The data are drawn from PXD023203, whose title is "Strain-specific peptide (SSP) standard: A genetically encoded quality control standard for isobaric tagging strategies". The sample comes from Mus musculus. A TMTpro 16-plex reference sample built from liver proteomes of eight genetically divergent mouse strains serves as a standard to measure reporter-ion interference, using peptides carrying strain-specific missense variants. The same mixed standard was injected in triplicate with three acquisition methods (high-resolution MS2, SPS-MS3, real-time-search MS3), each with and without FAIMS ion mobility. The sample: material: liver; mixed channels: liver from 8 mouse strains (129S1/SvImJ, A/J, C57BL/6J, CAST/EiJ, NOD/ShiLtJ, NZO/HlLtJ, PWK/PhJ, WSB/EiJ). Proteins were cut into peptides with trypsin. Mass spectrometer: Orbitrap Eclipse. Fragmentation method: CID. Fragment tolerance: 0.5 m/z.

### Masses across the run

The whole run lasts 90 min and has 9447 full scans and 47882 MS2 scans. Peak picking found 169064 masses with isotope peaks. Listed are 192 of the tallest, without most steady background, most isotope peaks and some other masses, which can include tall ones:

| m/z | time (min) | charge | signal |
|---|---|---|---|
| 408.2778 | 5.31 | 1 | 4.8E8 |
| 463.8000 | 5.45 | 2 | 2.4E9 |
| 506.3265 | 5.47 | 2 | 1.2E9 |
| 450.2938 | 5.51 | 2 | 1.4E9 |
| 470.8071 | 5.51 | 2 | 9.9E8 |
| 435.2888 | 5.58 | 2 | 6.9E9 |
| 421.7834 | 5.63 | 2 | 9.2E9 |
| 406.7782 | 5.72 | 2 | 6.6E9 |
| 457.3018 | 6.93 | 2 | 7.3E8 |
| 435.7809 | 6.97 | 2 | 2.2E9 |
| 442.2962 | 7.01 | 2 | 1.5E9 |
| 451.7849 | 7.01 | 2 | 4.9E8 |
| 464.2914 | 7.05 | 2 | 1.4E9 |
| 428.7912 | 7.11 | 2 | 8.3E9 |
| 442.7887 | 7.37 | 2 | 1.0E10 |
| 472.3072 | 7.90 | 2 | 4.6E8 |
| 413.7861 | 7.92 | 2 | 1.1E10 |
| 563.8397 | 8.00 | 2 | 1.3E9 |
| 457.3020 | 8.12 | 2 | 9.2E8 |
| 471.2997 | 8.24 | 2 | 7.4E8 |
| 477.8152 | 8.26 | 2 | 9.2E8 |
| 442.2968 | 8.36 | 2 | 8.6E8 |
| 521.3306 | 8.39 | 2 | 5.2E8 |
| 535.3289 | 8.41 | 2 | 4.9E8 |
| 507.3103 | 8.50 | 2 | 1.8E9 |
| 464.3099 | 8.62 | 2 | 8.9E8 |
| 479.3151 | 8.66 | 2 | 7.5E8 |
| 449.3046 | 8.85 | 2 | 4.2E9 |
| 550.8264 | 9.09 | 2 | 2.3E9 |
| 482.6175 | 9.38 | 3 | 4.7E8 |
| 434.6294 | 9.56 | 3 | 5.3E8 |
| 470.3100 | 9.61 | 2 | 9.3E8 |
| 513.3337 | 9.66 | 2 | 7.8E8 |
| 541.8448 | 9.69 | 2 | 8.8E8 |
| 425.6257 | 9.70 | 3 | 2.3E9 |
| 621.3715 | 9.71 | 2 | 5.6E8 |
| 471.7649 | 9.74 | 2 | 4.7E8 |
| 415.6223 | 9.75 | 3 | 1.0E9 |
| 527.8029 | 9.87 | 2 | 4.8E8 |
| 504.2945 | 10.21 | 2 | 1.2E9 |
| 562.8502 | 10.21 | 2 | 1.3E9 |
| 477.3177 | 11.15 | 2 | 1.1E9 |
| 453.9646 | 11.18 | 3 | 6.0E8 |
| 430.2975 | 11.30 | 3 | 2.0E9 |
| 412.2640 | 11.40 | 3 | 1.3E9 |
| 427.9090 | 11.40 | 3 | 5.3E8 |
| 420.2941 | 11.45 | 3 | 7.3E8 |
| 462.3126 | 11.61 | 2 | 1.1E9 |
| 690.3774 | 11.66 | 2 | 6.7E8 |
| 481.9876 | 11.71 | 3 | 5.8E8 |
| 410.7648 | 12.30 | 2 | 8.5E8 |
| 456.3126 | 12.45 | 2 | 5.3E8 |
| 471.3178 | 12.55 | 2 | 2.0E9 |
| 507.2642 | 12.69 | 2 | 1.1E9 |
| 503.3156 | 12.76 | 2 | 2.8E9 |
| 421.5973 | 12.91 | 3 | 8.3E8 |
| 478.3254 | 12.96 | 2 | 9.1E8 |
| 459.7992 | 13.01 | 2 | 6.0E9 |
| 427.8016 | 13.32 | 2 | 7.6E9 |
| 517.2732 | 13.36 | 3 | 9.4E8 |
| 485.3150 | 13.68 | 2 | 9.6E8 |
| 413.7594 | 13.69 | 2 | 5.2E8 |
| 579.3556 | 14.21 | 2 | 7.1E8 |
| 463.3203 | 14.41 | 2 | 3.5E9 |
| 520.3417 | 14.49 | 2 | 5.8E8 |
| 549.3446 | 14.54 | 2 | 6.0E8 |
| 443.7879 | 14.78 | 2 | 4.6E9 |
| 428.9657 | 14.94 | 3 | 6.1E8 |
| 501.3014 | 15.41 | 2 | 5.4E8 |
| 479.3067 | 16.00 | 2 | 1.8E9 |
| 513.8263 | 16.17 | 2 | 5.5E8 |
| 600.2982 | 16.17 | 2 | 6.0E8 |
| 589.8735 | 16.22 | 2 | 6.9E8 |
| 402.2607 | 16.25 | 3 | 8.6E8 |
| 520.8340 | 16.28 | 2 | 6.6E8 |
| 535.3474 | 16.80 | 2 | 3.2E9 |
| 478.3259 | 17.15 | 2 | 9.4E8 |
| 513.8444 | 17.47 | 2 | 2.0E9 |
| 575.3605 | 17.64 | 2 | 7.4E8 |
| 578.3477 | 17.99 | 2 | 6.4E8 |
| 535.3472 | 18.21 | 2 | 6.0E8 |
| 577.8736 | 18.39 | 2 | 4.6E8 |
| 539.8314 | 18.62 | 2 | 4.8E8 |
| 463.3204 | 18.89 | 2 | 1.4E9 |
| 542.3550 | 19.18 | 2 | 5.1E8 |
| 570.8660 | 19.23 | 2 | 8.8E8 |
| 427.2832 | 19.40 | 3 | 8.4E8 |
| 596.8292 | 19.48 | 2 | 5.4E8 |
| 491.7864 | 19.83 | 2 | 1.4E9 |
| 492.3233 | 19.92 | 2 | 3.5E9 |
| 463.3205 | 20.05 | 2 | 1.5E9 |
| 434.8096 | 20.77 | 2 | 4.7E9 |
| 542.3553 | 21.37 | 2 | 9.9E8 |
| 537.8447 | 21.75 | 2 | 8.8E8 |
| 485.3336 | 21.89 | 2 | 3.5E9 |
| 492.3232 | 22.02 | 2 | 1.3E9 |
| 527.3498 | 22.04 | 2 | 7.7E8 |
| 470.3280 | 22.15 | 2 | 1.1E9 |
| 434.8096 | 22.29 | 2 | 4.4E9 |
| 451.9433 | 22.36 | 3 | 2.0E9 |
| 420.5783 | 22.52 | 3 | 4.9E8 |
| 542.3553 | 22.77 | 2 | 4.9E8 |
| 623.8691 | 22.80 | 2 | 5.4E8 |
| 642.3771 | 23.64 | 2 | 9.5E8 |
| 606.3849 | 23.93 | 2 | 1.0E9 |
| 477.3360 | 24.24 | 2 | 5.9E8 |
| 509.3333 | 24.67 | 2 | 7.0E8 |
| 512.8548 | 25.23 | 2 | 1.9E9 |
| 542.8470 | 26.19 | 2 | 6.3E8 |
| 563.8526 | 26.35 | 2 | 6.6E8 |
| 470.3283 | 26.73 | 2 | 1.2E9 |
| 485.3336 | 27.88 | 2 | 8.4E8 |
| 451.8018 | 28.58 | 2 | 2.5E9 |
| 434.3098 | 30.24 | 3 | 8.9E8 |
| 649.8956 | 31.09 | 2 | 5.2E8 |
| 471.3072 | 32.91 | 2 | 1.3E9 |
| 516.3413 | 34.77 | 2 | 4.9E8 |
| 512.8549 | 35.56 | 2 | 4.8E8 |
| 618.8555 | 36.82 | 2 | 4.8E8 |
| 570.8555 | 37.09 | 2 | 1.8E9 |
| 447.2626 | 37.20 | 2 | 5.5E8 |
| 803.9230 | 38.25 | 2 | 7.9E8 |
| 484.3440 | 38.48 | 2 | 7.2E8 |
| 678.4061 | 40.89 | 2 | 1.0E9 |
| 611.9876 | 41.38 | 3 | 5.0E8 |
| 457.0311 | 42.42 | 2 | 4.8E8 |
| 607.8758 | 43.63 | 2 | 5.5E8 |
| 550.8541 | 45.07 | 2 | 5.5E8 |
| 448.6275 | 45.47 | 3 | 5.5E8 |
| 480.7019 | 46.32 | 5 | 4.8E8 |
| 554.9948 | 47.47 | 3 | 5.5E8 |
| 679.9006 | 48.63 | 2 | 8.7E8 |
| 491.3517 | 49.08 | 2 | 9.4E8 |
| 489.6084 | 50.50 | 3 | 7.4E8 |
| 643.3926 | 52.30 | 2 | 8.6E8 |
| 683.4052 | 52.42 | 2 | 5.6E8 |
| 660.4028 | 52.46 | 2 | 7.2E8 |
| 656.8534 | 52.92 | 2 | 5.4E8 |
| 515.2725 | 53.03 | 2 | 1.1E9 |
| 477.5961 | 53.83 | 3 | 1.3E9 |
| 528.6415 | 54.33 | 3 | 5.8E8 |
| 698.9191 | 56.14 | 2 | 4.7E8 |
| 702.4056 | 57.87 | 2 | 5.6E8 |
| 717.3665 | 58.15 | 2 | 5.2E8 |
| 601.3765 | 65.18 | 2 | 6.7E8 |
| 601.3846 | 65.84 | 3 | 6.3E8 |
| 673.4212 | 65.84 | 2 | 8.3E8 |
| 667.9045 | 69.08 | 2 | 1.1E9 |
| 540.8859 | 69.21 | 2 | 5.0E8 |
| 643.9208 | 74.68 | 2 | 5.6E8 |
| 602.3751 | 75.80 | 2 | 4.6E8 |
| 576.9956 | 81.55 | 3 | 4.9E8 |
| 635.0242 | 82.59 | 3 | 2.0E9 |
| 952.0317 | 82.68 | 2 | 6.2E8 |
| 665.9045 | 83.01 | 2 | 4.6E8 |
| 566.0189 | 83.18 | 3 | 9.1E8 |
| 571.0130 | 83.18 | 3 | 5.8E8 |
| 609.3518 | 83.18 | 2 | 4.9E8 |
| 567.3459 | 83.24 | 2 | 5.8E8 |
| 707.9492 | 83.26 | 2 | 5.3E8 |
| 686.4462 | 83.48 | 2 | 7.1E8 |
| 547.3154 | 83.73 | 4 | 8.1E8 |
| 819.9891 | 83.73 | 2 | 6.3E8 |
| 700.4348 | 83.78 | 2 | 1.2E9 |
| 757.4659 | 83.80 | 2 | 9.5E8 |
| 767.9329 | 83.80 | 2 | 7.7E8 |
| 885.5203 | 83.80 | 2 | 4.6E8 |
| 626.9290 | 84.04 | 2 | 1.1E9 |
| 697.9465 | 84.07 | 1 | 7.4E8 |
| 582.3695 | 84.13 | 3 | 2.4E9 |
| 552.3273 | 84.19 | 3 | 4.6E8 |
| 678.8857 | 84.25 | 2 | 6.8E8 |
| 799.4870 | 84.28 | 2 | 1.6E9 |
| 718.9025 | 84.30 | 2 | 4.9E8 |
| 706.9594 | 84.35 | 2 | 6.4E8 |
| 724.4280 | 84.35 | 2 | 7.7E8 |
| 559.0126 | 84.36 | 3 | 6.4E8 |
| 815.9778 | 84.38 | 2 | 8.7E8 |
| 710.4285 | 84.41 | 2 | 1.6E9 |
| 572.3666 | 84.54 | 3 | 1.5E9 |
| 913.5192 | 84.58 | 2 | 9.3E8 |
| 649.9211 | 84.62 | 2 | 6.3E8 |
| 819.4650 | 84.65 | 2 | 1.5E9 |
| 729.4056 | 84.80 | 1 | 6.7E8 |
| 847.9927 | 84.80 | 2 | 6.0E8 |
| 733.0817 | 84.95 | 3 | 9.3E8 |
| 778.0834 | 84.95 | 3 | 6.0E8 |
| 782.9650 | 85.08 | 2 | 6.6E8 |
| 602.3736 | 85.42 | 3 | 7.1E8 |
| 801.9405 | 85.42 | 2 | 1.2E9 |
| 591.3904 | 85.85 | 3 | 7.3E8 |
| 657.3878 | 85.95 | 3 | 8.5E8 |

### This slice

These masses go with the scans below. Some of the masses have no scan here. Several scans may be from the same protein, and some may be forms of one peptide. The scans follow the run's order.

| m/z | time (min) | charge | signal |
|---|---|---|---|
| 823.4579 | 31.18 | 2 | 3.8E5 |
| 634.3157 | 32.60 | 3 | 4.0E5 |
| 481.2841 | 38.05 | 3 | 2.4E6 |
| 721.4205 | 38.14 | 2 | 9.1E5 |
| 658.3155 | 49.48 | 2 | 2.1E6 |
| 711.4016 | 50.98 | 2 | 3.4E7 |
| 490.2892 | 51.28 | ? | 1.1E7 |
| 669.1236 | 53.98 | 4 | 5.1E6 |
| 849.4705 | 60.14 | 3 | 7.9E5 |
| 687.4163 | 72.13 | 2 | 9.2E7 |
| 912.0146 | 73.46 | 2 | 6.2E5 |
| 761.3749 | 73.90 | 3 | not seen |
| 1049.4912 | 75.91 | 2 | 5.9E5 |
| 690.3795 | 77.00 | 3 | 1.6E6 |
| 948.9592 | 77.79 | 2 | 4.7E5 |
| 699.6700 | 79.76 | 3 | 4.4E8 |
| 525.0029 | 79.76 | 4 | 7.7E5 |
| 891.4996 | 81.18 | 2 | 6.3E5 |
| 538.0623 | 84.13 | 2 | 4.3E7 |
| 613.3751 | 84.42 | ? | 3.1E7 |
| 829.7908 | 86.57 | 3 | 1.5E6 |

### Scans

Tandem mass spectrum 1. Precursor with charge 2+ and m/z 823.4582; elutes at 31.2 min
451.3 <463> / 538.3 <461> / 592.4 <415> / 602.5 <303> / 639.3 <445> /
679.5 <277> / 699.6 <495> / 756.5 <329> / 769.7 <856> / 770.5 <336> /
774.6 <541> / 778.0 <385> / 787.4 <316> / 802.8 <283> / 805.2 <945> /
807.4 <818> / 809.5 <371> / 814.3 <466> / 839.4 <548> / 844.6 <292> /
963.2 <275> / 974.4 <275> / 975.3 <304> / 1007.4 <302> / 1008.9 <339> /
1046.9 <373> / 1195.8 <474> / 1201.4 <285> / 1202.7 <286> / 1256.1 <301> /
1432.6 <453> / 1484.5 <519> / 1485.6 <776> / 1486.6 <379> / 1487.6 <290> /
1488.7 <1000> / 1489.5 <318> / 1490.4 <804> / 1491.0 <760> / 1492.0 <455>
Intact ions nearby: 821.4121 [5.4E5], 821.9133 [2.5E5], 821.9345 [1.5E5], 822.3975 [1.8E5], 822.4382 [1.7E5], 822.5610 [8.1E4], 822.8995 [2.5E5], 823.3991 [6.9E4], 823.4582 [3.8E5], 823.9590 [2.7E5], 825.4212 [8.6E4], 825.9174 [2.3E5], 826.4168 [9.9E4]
Interpreted peaks:
451.3,y1
538.3,y2
592.4,b3
639.3,y3
679.5,b4
807.4,y5
814.3,precursor-H2O++
839.4,b5
1007.4,b7
1195.8,b9
First choice: (tmtpro)-SLSSC(cam)PATSK(tmtpro) [99%]
Protein: Unconventional myosin-VI (Myo6, V9GX76)

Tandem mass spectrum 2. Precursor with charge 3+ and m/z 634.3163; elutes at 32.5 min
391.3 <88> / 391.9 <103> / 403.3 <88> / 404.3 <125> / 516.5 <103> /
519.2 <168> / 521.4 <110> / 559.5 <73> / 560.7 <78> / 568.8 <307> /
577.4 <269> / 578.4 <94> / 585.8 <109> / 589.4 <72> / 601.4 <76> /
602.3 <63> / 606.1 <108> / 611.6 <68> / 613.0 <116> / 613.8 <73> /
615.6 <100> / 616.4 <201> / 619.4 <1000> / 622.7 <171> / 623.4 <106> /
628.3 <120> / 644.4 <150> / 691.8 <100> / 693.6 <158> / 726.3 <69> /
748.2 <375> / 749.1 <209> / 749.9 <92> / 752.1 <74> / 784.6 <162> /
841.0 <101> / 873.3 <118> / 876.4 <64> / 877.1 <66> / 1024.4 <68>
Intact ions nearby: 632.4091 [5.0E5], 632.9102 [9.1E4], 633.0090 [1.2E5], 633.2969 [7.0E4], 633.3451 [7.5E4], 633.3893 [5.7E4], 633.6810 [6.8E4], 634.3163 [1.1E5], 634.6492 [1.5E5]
Interpreted peaks:
391.3,y6++
403.3,y3
404.3,b1
516.5,y4
519.2,b2
560.7,b7++
568.8,y9-NH3++ or y9-H2O++
577.4,y9++
616.4,b3-NH3
628.3,precursor-H2O+++
644.4,y5
691.8,y11++
693.6,b9++
748.2,b4
749.1,b4 iso1
1024.4,y8
First choice: (tmtpro)-VDNDENEHQLS(fo)LR [85%]
Protein: Nucleophosmin (Npm1, Q61937)

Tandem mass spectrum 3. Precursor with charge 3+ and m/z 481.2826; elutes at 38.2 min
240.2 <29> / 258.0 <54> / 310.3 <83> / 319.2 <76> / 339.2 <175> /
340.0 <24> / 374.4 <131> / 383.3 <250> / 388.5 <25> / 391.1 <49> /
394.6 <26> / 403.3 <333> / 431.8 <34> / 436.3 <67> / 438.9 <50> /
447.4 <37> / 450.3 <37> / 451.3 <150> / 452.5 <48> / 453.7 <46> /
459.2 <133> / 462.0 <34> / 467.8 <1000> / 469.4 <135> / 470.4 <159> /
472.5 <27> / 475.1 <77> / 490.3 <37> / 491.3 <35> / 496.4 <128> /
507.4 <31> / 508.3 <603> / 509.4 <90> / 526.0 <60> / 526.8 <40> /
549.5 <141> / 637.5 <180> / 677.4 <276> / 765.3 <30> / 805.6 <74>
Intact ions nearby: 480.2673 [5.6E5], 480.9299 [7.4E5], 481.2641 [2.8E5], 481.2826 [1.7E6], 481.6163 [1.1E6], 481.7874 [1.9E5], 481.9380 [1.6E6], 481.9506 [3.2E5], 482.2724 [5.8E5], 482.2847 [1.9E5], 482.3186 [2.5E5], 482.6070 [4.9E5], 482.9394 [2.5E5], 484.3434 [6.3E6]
Interpreted peaks:
319.2,y3++
339.2,b3++
374.4,y4-H2O++
383.3,y4++
403.3,b4++
436.3,b1
447.4,y5++
451.3,y1
452.5,y1 iso1
467.8,b5++
496.4,b6++
508.3,y2
509.4,y2 iso1
637.5,y3
677.4,b3
805.6,b4
First choice: (tmtpro)-MLQQEGK(tmtpro) [99%]
Protein: Pyrroline-5-carboxylate reductase 3 (Pycr3, Q9DCC4)

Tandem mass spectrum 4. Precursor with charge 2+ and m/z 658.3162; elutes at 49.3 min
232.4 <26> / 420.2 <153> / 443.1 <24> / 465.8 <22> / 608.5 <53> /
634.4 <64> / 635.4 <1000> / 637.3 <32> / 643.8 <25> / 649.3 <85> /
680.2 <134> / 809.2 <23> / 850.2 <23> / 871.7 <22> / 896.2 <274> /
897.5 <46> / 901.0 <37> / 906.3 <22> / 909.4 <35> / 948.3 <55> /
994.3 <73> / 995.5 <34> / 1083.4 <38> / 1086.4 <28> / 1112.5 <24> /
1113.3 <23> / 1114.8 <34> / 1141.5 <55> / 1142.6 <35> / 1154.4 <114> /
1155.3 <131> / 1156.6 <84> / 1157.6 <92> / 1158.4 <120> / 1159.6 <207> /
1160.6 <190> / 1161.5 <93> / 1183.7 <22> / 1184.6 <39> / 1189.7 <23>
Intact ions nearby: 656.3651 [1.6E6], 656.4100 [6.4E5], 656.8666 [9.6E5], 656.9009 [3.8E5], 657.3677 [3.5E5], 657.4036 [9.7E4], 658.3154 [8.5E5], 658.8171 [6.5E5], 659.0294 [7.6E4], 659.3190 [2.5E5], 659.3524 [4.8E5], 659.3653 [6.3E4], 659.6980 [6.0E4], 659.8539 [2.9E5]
Interpreted peaks: none
First choice: not identified

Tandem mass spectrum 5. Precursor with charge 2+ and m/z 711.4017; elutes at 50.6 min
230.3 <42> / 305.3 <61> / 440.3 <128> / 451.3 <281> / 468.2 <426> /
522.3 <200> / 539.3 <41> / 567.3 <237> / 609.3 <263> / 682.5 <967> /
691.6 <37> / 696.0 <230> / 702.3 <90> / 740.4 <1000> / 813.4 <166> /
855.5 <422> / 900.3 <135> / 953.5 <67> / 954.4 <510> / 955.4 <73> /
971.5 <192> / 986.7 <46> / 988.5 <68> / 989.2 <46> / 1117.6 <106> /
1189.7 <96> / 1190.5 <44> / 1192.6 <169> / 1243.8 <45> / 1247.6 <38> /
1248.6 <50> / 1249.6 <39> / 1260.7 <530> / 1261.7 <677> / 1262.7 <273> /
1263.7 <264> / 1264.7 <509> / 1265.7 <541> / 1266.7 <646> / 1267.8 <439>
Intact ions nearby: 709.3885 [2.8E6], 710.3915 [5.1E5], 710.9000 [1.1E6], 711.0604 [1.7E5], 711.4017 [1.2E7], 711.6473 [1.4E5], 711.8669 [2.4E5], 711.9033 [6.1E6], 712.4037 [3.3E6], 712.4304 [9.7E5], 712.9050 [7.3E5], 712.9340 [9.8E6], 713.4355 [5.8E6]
Interpreted peaks:
440.3,a1
451.3,y1
468.2,b1
522.3,y2
539.3,a2
567.3,b2
609.3,y3
682.5,b3
702.3,precursor-H2O++
740.4,y4
813.4,b4
855.5,y5
900.3,b5
953.5,b6-H2O
954.4,y6
955.4,y6 iso1
971.5,b6
First choice: (tmtpro)-YVDMSAK(tmtpro) [99%]
Protein: ATP synthase peripheral stalk subunit OSCP, mitochondrial (Atp5po, Q9DB20)

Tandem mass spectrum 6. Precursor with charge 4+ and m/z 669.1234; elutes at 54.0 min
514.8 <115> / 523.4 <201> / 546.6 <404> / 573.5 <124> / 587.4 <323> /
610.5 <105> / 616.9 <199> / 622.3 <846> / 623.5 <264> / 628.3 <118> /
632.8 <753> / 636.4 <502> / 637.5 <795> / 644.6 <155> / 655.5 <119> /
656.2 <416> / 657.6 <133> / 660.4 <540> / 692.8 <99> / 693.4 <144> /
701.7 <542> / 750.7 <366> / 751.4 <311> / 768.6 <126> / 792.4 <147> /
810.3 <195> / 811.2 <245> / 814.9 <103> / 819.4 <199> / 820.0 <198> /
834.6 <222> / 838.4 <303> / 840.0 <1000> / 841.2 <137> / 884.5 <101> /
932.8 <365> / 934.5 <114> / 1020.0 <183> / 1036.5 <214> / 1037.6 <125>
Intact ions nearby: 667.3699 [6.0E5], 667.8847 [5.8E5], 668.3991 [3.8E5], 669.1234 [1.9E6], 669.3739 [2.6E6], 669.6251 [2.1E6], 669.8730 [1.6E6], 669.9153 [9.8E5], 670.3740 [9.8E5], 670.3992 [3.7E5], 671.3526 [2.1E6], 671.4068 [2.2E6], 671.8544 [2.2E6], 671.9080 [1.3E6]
Interpreted peaks:
523.4,b2
587.4,b8++
622.3,y14+++
636.4,y3 or b3
644.6,y9++
701.7,y10++
751.4,y11++
792.4,b5-H2O
810.3,b5
819.4,y12++
932.8,y14++
934.5,b14++
1020.0,y16++ or b16++
1036.5,b7
1037.6,b7 iso1
First choice: (tmtpro)-AFLSSPEHVNRPINGNGK(tmtpro)Q [99%]
Protein: Glutathione S-transferase P 1 (Gstp1, P19157) (or a close relative)

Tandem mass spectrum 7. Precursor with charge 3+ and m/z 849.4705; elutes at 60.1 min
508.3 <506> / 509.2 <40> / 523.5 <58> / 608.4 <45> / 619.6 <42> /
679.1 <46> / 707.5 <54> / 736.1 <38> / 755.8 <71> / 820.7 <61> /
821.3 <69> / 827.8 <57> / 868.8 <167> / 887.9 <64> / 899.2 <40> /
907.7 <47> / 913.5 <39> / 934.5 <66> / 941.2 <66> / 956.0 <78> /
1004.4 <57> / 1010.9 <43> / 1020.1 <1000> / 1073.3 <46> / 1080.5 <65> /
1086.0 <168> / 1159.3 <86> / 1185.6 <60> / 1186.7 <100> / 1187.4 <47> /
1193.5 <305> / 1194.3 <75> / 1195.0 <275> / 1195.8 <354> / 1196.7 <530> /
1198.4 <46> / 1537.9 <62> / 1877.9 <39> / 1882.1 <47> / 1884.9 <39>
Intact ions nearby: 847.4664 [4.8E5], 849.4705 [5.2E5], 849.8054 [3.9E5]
Compared with scan 6, the neutral mass is about 127.07 Da lighter. The peaks in common include scan 6's b2. Shifted by that mass, divided by the ion's charge: scan 6's y12++ to 755.8 (y11++ here), y14++ to 868.8 (y13++ here).
Interpreted peaks:
508.3,y2
509.2,y2 iso1
523.5,b2
608.4,a3
755.8,y11++
868.8,y13++
956.0,y15++
1004.4,y7
1020.1,b16++
1086.0,y17++
First choice: (tmtpro)-AFLSSPEHVNRPINGN(deam)GK(tmtpro) [70%]; or (tmtpro)-AFLSSPEHVNRPIN(deam)GNGK(tmtpro) [25%]
Localization is not certain.
Protein: Glutathione S-transferase P 1 (Gstp1, P19157) (or a close relative)

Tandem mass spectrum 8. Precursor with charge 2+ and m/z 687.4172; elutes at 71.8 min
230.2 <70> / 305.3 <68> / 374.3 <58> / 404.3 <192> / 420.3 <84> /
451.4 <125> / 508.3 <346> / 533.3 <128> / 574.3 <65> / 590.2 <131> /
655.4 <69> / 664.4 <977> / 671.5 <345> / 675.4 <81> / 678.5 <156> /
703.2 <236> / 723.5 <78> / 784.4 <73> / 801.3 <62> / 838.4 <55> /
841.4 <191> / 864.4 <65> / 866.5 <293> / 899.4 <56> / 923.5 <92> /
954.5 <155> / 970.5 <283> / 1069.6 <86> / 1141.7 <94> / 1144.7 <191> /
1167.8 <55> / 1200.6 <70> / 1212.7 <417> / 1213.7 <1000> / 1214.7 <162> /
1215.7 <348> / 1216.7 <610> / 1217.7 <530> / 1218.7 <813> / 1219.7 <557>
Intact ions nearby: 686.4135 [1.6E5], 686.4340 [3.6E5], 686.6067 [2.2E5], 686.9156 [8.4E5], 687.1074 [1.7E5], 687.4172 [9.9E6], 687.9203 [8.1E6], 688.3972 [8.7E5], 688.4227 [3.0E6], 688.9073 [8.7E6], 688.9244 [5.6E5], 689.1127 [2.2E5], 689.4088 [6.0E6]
Interpreted peaks:
420.3,b1
451.4,y1
508.3,y2
533.3,b2
590.2,b3
671.5,y3
675.4,a4
678.5,precursor-H2O++
703.2,b4
784.4,y4
838.4,a5
841.4,y5
866.5,b5
923.5,b6
954.5,y6
First choice: (tmtpro)-S(fo)LGLYGK(tmtpro) [90%]
Protein: Glutathione S-transferase P 1 (Gstp1, P19157) (or a close relative)

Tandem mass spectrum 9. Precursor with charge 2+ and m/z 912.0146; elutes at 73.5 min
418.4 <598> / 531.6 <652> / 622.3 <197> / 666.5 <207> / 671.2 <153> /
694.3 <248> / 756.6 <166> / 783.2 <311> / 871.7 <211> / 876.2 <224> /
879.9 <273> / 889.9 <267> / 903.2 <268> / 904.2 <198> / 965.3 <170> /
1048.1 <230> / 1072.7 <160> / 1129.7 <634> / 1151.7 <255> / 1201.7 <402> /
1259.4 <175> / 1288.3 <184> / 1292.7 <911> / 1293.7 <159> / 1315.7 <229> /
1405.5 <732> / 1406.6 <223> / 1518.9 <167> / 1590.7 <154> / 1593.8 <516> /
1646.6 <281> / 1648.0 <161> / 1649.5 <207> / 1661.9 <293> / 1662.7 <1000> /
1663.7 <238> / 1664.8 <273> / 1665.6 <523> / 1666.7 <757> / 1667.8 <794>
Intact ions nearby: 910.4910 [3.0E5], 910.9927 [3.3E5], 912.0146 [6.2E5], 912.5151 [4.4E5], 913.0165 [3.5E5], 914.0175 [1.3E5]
Interpreted peaks:
418.4,b1
531.6,b2
622.3,y3
666.5,a3
694.3,b3
903.2,precursor-H2O++
1072.7,b6
1129.7,y7
1201.7,b7
1292.7,y8
1293.7,y8 iso1
1315.7,b8
1405.5,y9
1406.6,y9 iso1
First choice: (tmtpro)-LIYTNYENGK(tmtpro) [99%]
Protein: Glutathione S-transferase P 1 (Gstp1, P19157)

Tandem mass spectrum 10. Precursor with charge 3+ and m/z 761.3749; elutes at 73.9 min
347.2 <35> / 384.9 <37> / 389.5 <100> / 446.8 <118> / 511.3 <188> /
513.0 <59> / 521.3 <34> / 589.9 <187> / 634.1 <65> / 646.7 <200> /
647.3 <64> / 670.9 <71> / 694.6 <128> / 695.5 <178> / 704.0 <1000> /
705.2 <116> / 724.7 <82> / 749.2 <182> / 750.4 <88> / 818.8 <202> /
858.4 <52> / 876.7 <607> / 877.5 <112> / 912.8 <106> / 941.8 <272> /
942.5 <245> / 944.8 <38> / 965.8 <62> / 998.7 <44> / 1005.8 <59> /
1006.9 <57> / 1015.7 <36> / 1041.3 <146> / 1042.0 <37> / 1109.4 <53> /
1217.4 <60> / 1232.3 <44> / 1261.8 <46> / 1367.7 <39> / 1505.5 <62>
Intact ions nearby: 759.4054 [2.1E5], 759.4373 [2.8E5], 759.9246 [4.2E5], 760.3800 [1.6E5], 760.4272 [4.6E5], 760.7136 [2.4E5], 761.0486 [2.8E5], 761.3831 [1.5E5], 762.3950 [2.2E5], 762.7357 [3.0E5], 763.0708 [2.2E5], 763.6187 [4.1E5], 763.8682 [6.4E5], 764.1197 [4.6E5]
Interpreted peaks:
389.5,y4++ or b7++
446.8,y5++
511.3,y6++
647.3,y9++
704.0,y10++
818.8,y12++
858.4,b8-H2O
876.7,y13++
941.8,y14++
1041.3,y16++
1261.8,b12
1505.5,b14
First choice: EAAQMDMVNDGVEDLRGK(tmtpro) [90%]
Protein: Glutathione S-transferase P 1 (Gstp1, P19157)

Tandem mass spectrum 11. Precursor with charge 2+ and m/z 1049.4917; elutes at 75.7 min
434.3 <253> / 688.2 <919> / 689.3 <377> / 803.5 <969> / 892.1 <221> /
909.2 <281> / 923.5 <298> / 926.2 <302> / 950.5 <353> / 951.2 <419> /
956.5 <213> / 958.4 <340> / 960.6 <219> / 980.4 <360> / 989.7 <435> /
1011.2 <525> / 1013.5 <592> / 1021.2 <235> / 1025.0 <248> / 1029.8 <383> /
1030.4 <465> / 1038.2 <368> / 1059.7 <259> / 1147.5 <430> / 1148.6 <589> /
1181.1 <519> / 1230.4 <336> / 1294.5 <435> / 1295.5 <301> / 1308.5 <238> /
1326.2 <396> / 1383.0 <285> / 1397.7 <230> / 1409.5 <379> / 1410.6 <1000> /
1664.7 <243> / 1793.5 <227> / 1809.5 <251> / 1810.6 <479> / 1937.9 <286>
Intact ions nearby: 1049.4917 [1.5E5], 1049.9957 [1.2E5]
Interpreted peaks:
434.3,b1
688.2,y6
689.3,y6 iso1
803.5,y7
950.5,b6
1148.6,y10
1410.6,b10
1664.7,y15
1810.6,b14
First choice: (tmtpro)-EAAQMDMVN(deam)DGVEDLR [70%]; or (tmtpro)-EAAQ(deam)MDMVNDGVEDLR [5%]
Localization is not certain.
Protein: Glutathione S-transferase P 1 (Gstp1, P19157), if the peptide is right

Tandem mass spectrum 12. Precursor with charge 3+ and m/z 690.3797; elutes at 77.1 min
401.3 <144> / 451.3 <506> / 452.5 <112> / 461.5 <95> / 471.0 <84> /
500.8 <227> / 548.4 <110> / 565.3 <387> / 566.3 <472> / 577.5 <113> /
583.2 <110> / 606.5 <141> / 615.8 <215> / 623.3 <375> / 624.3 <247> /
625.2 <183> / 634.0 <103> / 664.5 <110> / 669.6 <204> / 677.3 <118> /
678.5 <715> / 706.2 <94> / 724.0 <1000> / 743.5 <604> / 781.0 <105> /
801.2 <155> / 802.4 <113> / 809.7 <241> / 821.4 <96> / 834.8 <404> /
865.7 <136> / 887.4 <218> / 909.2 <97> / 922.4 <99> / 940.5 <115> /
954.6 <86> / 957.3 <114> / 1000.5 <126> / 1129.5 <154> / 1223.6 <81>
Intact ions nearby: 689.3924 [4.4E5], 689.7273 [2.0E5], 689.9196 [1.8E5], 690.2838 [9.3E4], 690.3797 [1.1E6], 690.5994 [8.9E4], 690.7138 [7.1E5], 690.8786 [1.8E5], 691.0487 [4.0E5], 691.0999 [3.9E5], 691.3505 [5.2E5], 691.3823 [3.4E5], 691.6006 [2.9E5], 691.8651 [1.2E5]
Interpreted peaks:
451.3,y1
452.5,y1 iso1
500.8,b7++
565.3,b8++
566.3,y2
615.8,b9++
623.3,y3
664.5,b10-H2O++
677.3,b4
706.2,y4-H2O
724.0,b11++
743.5,b12-H2O++
821.4,y5-H2O
887.4,b6
922.4,y6-H2O
940.5,y6
1000.5,b7
1129.5,b8
First choice: (tmtpro)-GVSEPLLETDTGDK(tmtpro) [99%]
Protein: Lysosomal alpha-mannosidase (Man2b1, O09159)

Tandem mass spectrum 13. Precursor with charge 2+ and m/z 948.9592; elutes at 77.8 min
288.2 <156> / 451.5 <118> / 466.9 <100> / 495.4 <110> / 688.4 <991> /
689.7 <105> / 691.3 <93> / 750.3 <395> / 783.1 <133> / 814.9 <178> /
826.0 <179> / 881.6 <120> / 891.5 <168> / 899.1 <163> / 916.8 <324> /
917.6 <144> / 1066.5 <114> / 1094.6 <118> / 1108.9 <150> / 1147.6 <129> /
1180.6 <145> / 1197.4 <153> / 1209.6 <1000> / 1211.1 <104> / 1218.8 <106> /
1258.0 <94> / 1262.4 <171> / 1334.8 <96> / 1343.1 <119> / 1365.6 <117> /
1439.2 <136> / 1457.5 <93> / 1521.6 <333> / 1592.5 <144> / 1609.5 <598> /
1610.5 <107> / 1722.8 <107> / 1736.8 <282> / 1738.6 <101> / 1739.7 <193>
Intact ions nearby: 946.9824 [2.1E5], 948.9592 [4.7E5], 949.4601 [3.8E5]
Interpreted peaks:
288.2,y2
688.4,y6
750.3,b4
881.6,b5
1066.5,a7
1094.6,b7
1147.6,y10
1209.6,b8
1262.4,y11
1365.6,b10
1521.6,y13
1609.5,b12
1610.5,b12 iso1
1722.8,b13
First choice: (tmtpro)-AQMDMVNDGVEDLR [99%]
Protein: Glutathione S-transferase P 1 (Gstp1, P19157)

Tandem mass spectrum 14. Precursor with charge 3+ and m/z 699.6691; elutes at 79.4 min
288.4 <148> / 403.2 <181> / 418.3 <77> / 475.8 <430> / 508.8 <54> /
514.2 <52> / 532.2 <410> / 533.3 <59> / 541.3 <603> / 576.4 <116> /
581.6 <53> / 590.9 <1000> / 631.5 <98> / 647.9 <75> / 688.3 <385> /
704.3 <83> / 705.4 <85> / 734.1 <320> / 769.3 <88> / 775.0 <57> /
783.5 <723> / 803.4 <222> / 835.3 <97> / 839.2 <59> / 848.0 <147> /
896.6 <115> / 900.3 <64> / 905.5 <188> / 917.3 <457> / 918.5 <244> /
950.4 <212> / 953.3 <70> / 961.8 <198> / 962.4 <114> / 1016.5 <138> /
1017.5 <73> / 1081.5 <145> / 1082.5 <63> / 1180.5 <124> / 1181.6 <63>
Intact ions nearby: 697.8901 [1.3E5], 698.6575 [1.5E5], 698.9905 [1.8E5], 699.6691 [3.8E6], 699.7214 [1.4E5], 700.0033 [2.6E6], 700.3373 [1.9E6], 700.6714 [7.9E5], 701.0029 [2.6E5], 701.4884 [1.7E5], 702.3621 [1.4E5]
Against scan 13, this peptide measures about 200.08 Da heavier. Shared peaks include scan 13's y6. Moved by the same mass: that scan's b4 to 950.4 (b6 here), b5 to 1081.5 (b7 here).
Interpreted peaks:
403.2,y3
418.3,b5++
475.8,b6++
508.8,y9++
514.2,y4-H2O
532.2,y4
533.3,y4 iso1
541.3,b7++
576.4,b3
590.9,b8++
631.5,y11++ or y5
647.9,b9++
688.3,y6
704.3,b4
705.4,b10++
734.1,b11++
783.5,b12++
803.4,y7
835.3,b5
848.0,b13++
896.6,b14-H2O++
905.5,b14++
917.3,y8
918.5,y8 iso1
950.4,b6
961.8,b15++
1016.5,y9
1017.5,y9 iso1
1081.5,b7
1082.5,b7 iso1
1180.5,b8
1181.6,b8 iso1
First choice: (tmtpro)-EAAQMDMVNDGVEDLR [99%]
Protein: Glutathione S-transferase P 1 (Gstp1, P19157)

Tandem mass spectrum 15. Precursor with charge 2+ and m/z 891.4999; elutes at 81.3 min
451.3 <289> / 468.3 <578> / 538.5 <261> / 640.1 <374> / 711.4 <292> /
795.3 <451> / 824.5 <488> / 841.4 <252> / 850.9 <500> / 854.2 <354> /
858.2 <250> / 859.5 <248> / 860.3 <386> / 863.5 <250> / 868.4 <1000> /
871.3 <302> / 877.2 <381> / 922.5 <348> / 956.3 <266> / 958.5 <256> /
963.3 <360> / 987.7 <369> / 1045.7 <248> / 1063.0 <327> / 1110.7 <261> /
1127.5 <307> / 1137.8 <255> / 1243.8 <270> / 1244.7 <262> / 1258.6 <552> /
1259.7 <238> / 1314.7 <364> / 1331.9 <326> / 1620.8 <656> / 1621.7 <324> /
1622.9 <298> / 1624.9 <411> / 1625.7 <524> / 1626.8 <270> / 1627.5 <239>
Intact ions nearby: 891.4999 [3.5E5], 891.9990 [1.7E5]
Interpreted peaks:
451.3,y1
468.3,b1
538.5,y2
640.1,b3
711.4,b4
795.3,y5
824.5,b5
958.5,y6
987.7,b6
1243.8,y9
1314.7,y10
1331.9,b10
First choice: (tmtpro)-YATALYS(fo)AASK(tmtpro) [80%]
Protein: ATP synthase peripheral stalk subunit OSCP, mitochondrial (Atp5po, Q9DB20), if the peptide is right

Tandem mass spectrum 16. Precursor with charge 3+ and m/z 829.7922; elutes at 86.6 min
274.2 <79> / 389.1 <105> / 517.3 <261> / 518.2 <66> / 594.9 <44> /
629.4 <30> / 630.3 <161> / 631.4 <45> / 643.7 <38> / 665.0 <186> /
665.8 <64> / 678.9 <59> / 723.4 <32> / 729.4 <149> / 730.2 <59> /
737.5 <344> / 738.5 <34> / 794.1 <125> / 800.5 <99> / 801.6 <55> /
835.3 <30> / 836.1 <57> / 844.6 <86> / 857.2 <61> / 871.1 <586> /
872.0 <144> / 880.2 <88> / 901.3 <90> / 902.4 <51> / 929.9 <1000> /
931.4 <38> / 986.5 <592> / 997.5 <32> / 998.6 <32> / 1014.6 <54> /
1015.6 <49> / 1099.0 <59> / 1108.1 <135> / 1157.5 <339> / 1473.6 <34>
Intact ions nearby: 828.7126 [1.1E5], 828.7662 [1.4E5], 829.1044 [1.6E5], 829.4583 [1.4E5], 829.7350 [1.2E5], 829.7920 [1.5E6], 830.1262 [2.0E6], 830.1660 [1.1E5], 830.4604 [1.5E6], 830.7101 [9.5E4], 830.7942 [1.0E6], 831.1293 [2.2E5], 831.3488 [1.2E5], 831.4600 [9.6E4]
Interpreted peaks:
274.2,y2
389.1,y3
517.3,y4
518.2,y4 iso1
594.9,b8++
630.3,y5
631.4,y5 iso1
678.9,b10-H2O++
729.4,y6
737.5,b11++
794.1,b12++
800.5,y7
801.6,y7 iso1
835.3,b13-H2O++
844.6,b13++
871.1,b14-H2O++
880.2,b14++
901.3,y8
902.4,y8 iso1
929.9,b15++
986.5,b16++
1014.6,y9
1108.1,b18++
1157.5,b19++
1473.6,b11
First choice: (tmtpro)-NTTPDELLS(fo)AVLTAVLQDVR [15%]; or (tmtpro)-NT(fo)TPDELLSAVLTAVLQDVR [10%]; or (tmtpro)-NTT(fo)PDELLSAVLTAVLQDVR [10%]
Localization is not certain.
Protein: 3-ketoacyl-CoA thiolase A, peroxisomal (Acaa1a, Q921H8), if the peptide is right

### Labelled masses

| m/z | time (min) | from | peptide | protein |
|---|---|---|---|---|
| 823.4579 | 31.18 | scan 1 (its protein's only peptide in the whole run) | (tmtpro)-SLSSC(cam)PATSK(tmtpro) | Myo6 (rests on one peptide) |
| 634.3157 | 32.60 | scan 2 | (tmtpro)-VDNDENEHQLS(fo)LR | Npm1 |
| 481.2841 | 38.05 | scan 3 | (tmtpro)-MLQQEGK(tmtpro) | Pycr3 |
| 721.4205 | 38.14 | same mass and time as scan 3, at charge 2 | (tmtpro)-MLQQEGK(tmtpro) | Pycr3 |
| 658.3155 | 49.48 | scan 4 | no label | - |
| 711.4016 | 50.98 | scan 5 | (tmtpro)-YVDMSAK(tmtpro) | Atp5po |
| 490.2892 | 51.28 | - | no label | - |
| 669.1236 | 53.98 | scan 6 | (tmtpro)-AFLSSPEHVNRPINGNGK(tmtpro)Q | Gstp1 (or a close relative) |
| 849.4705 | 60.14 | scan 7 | (tmtpro)-AFLSSPEHVNRPINGN(deam)GK(tmtpro) (site uncertain) | Gstp1 (or a close relative) |
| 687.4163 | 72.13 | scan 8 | (tmtpro)-S(fo)LGLYGK(tmtpro) | Gstp1 (or a close relative) |
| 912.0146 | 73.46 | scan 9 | (tmtpro)-LIYTNYENGK(tmtpro) | Gstp1 |
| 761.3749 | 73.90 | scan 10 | EAAQMDMVNDGVEDLRGK(tmtpro) | Gstp1 |
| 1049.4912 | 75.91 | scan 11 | (tmtpro)-EAAQMDMVN(deam)DGVEDLR (uncertain) | Gstp1, if the peptide is right |
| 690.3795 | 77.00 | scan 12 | (tmtpro)-GVSEPLLETDTGDK(tmtpro) | Man2b1 |
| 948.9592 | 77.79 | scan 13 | (tmtpro)-AQMDMVNDGVEDLR | Gstp1 |
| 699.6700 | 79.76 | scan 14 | (tmtpro)-EAAQMDMVNDGVEDLR | Gstp1 |
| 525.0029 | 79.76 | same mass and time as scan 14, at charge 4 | (tmtpro)-EAAQMDMVNDGVEDLR | Gstp1 |
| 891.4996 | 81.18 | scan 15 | (tmtpro)-YATALYS(fo)AASK(tmtpro) (uncertain) | Atp5po, if the peptide is right |
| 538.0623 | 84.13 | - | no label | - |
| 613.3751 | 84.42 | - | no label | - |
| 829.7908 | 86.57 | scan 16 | (tmtpro)-NTTPDELLS(fo)AVLTAVLQDVR (only a guess) | Acaa1a, if the peptide is right |

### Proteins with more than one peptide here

- Scans 6, 7, 8, 9, 10, 13 and 14: 7 peptides of Glutathione S-transferase P 1 (Gstp1, P19157). These scans cover residues 76-82, 86-103, 107-116 and 192-210 of its 210 residues. 3 of the peptides could also come from a close relative. Scan 11 may belong here too.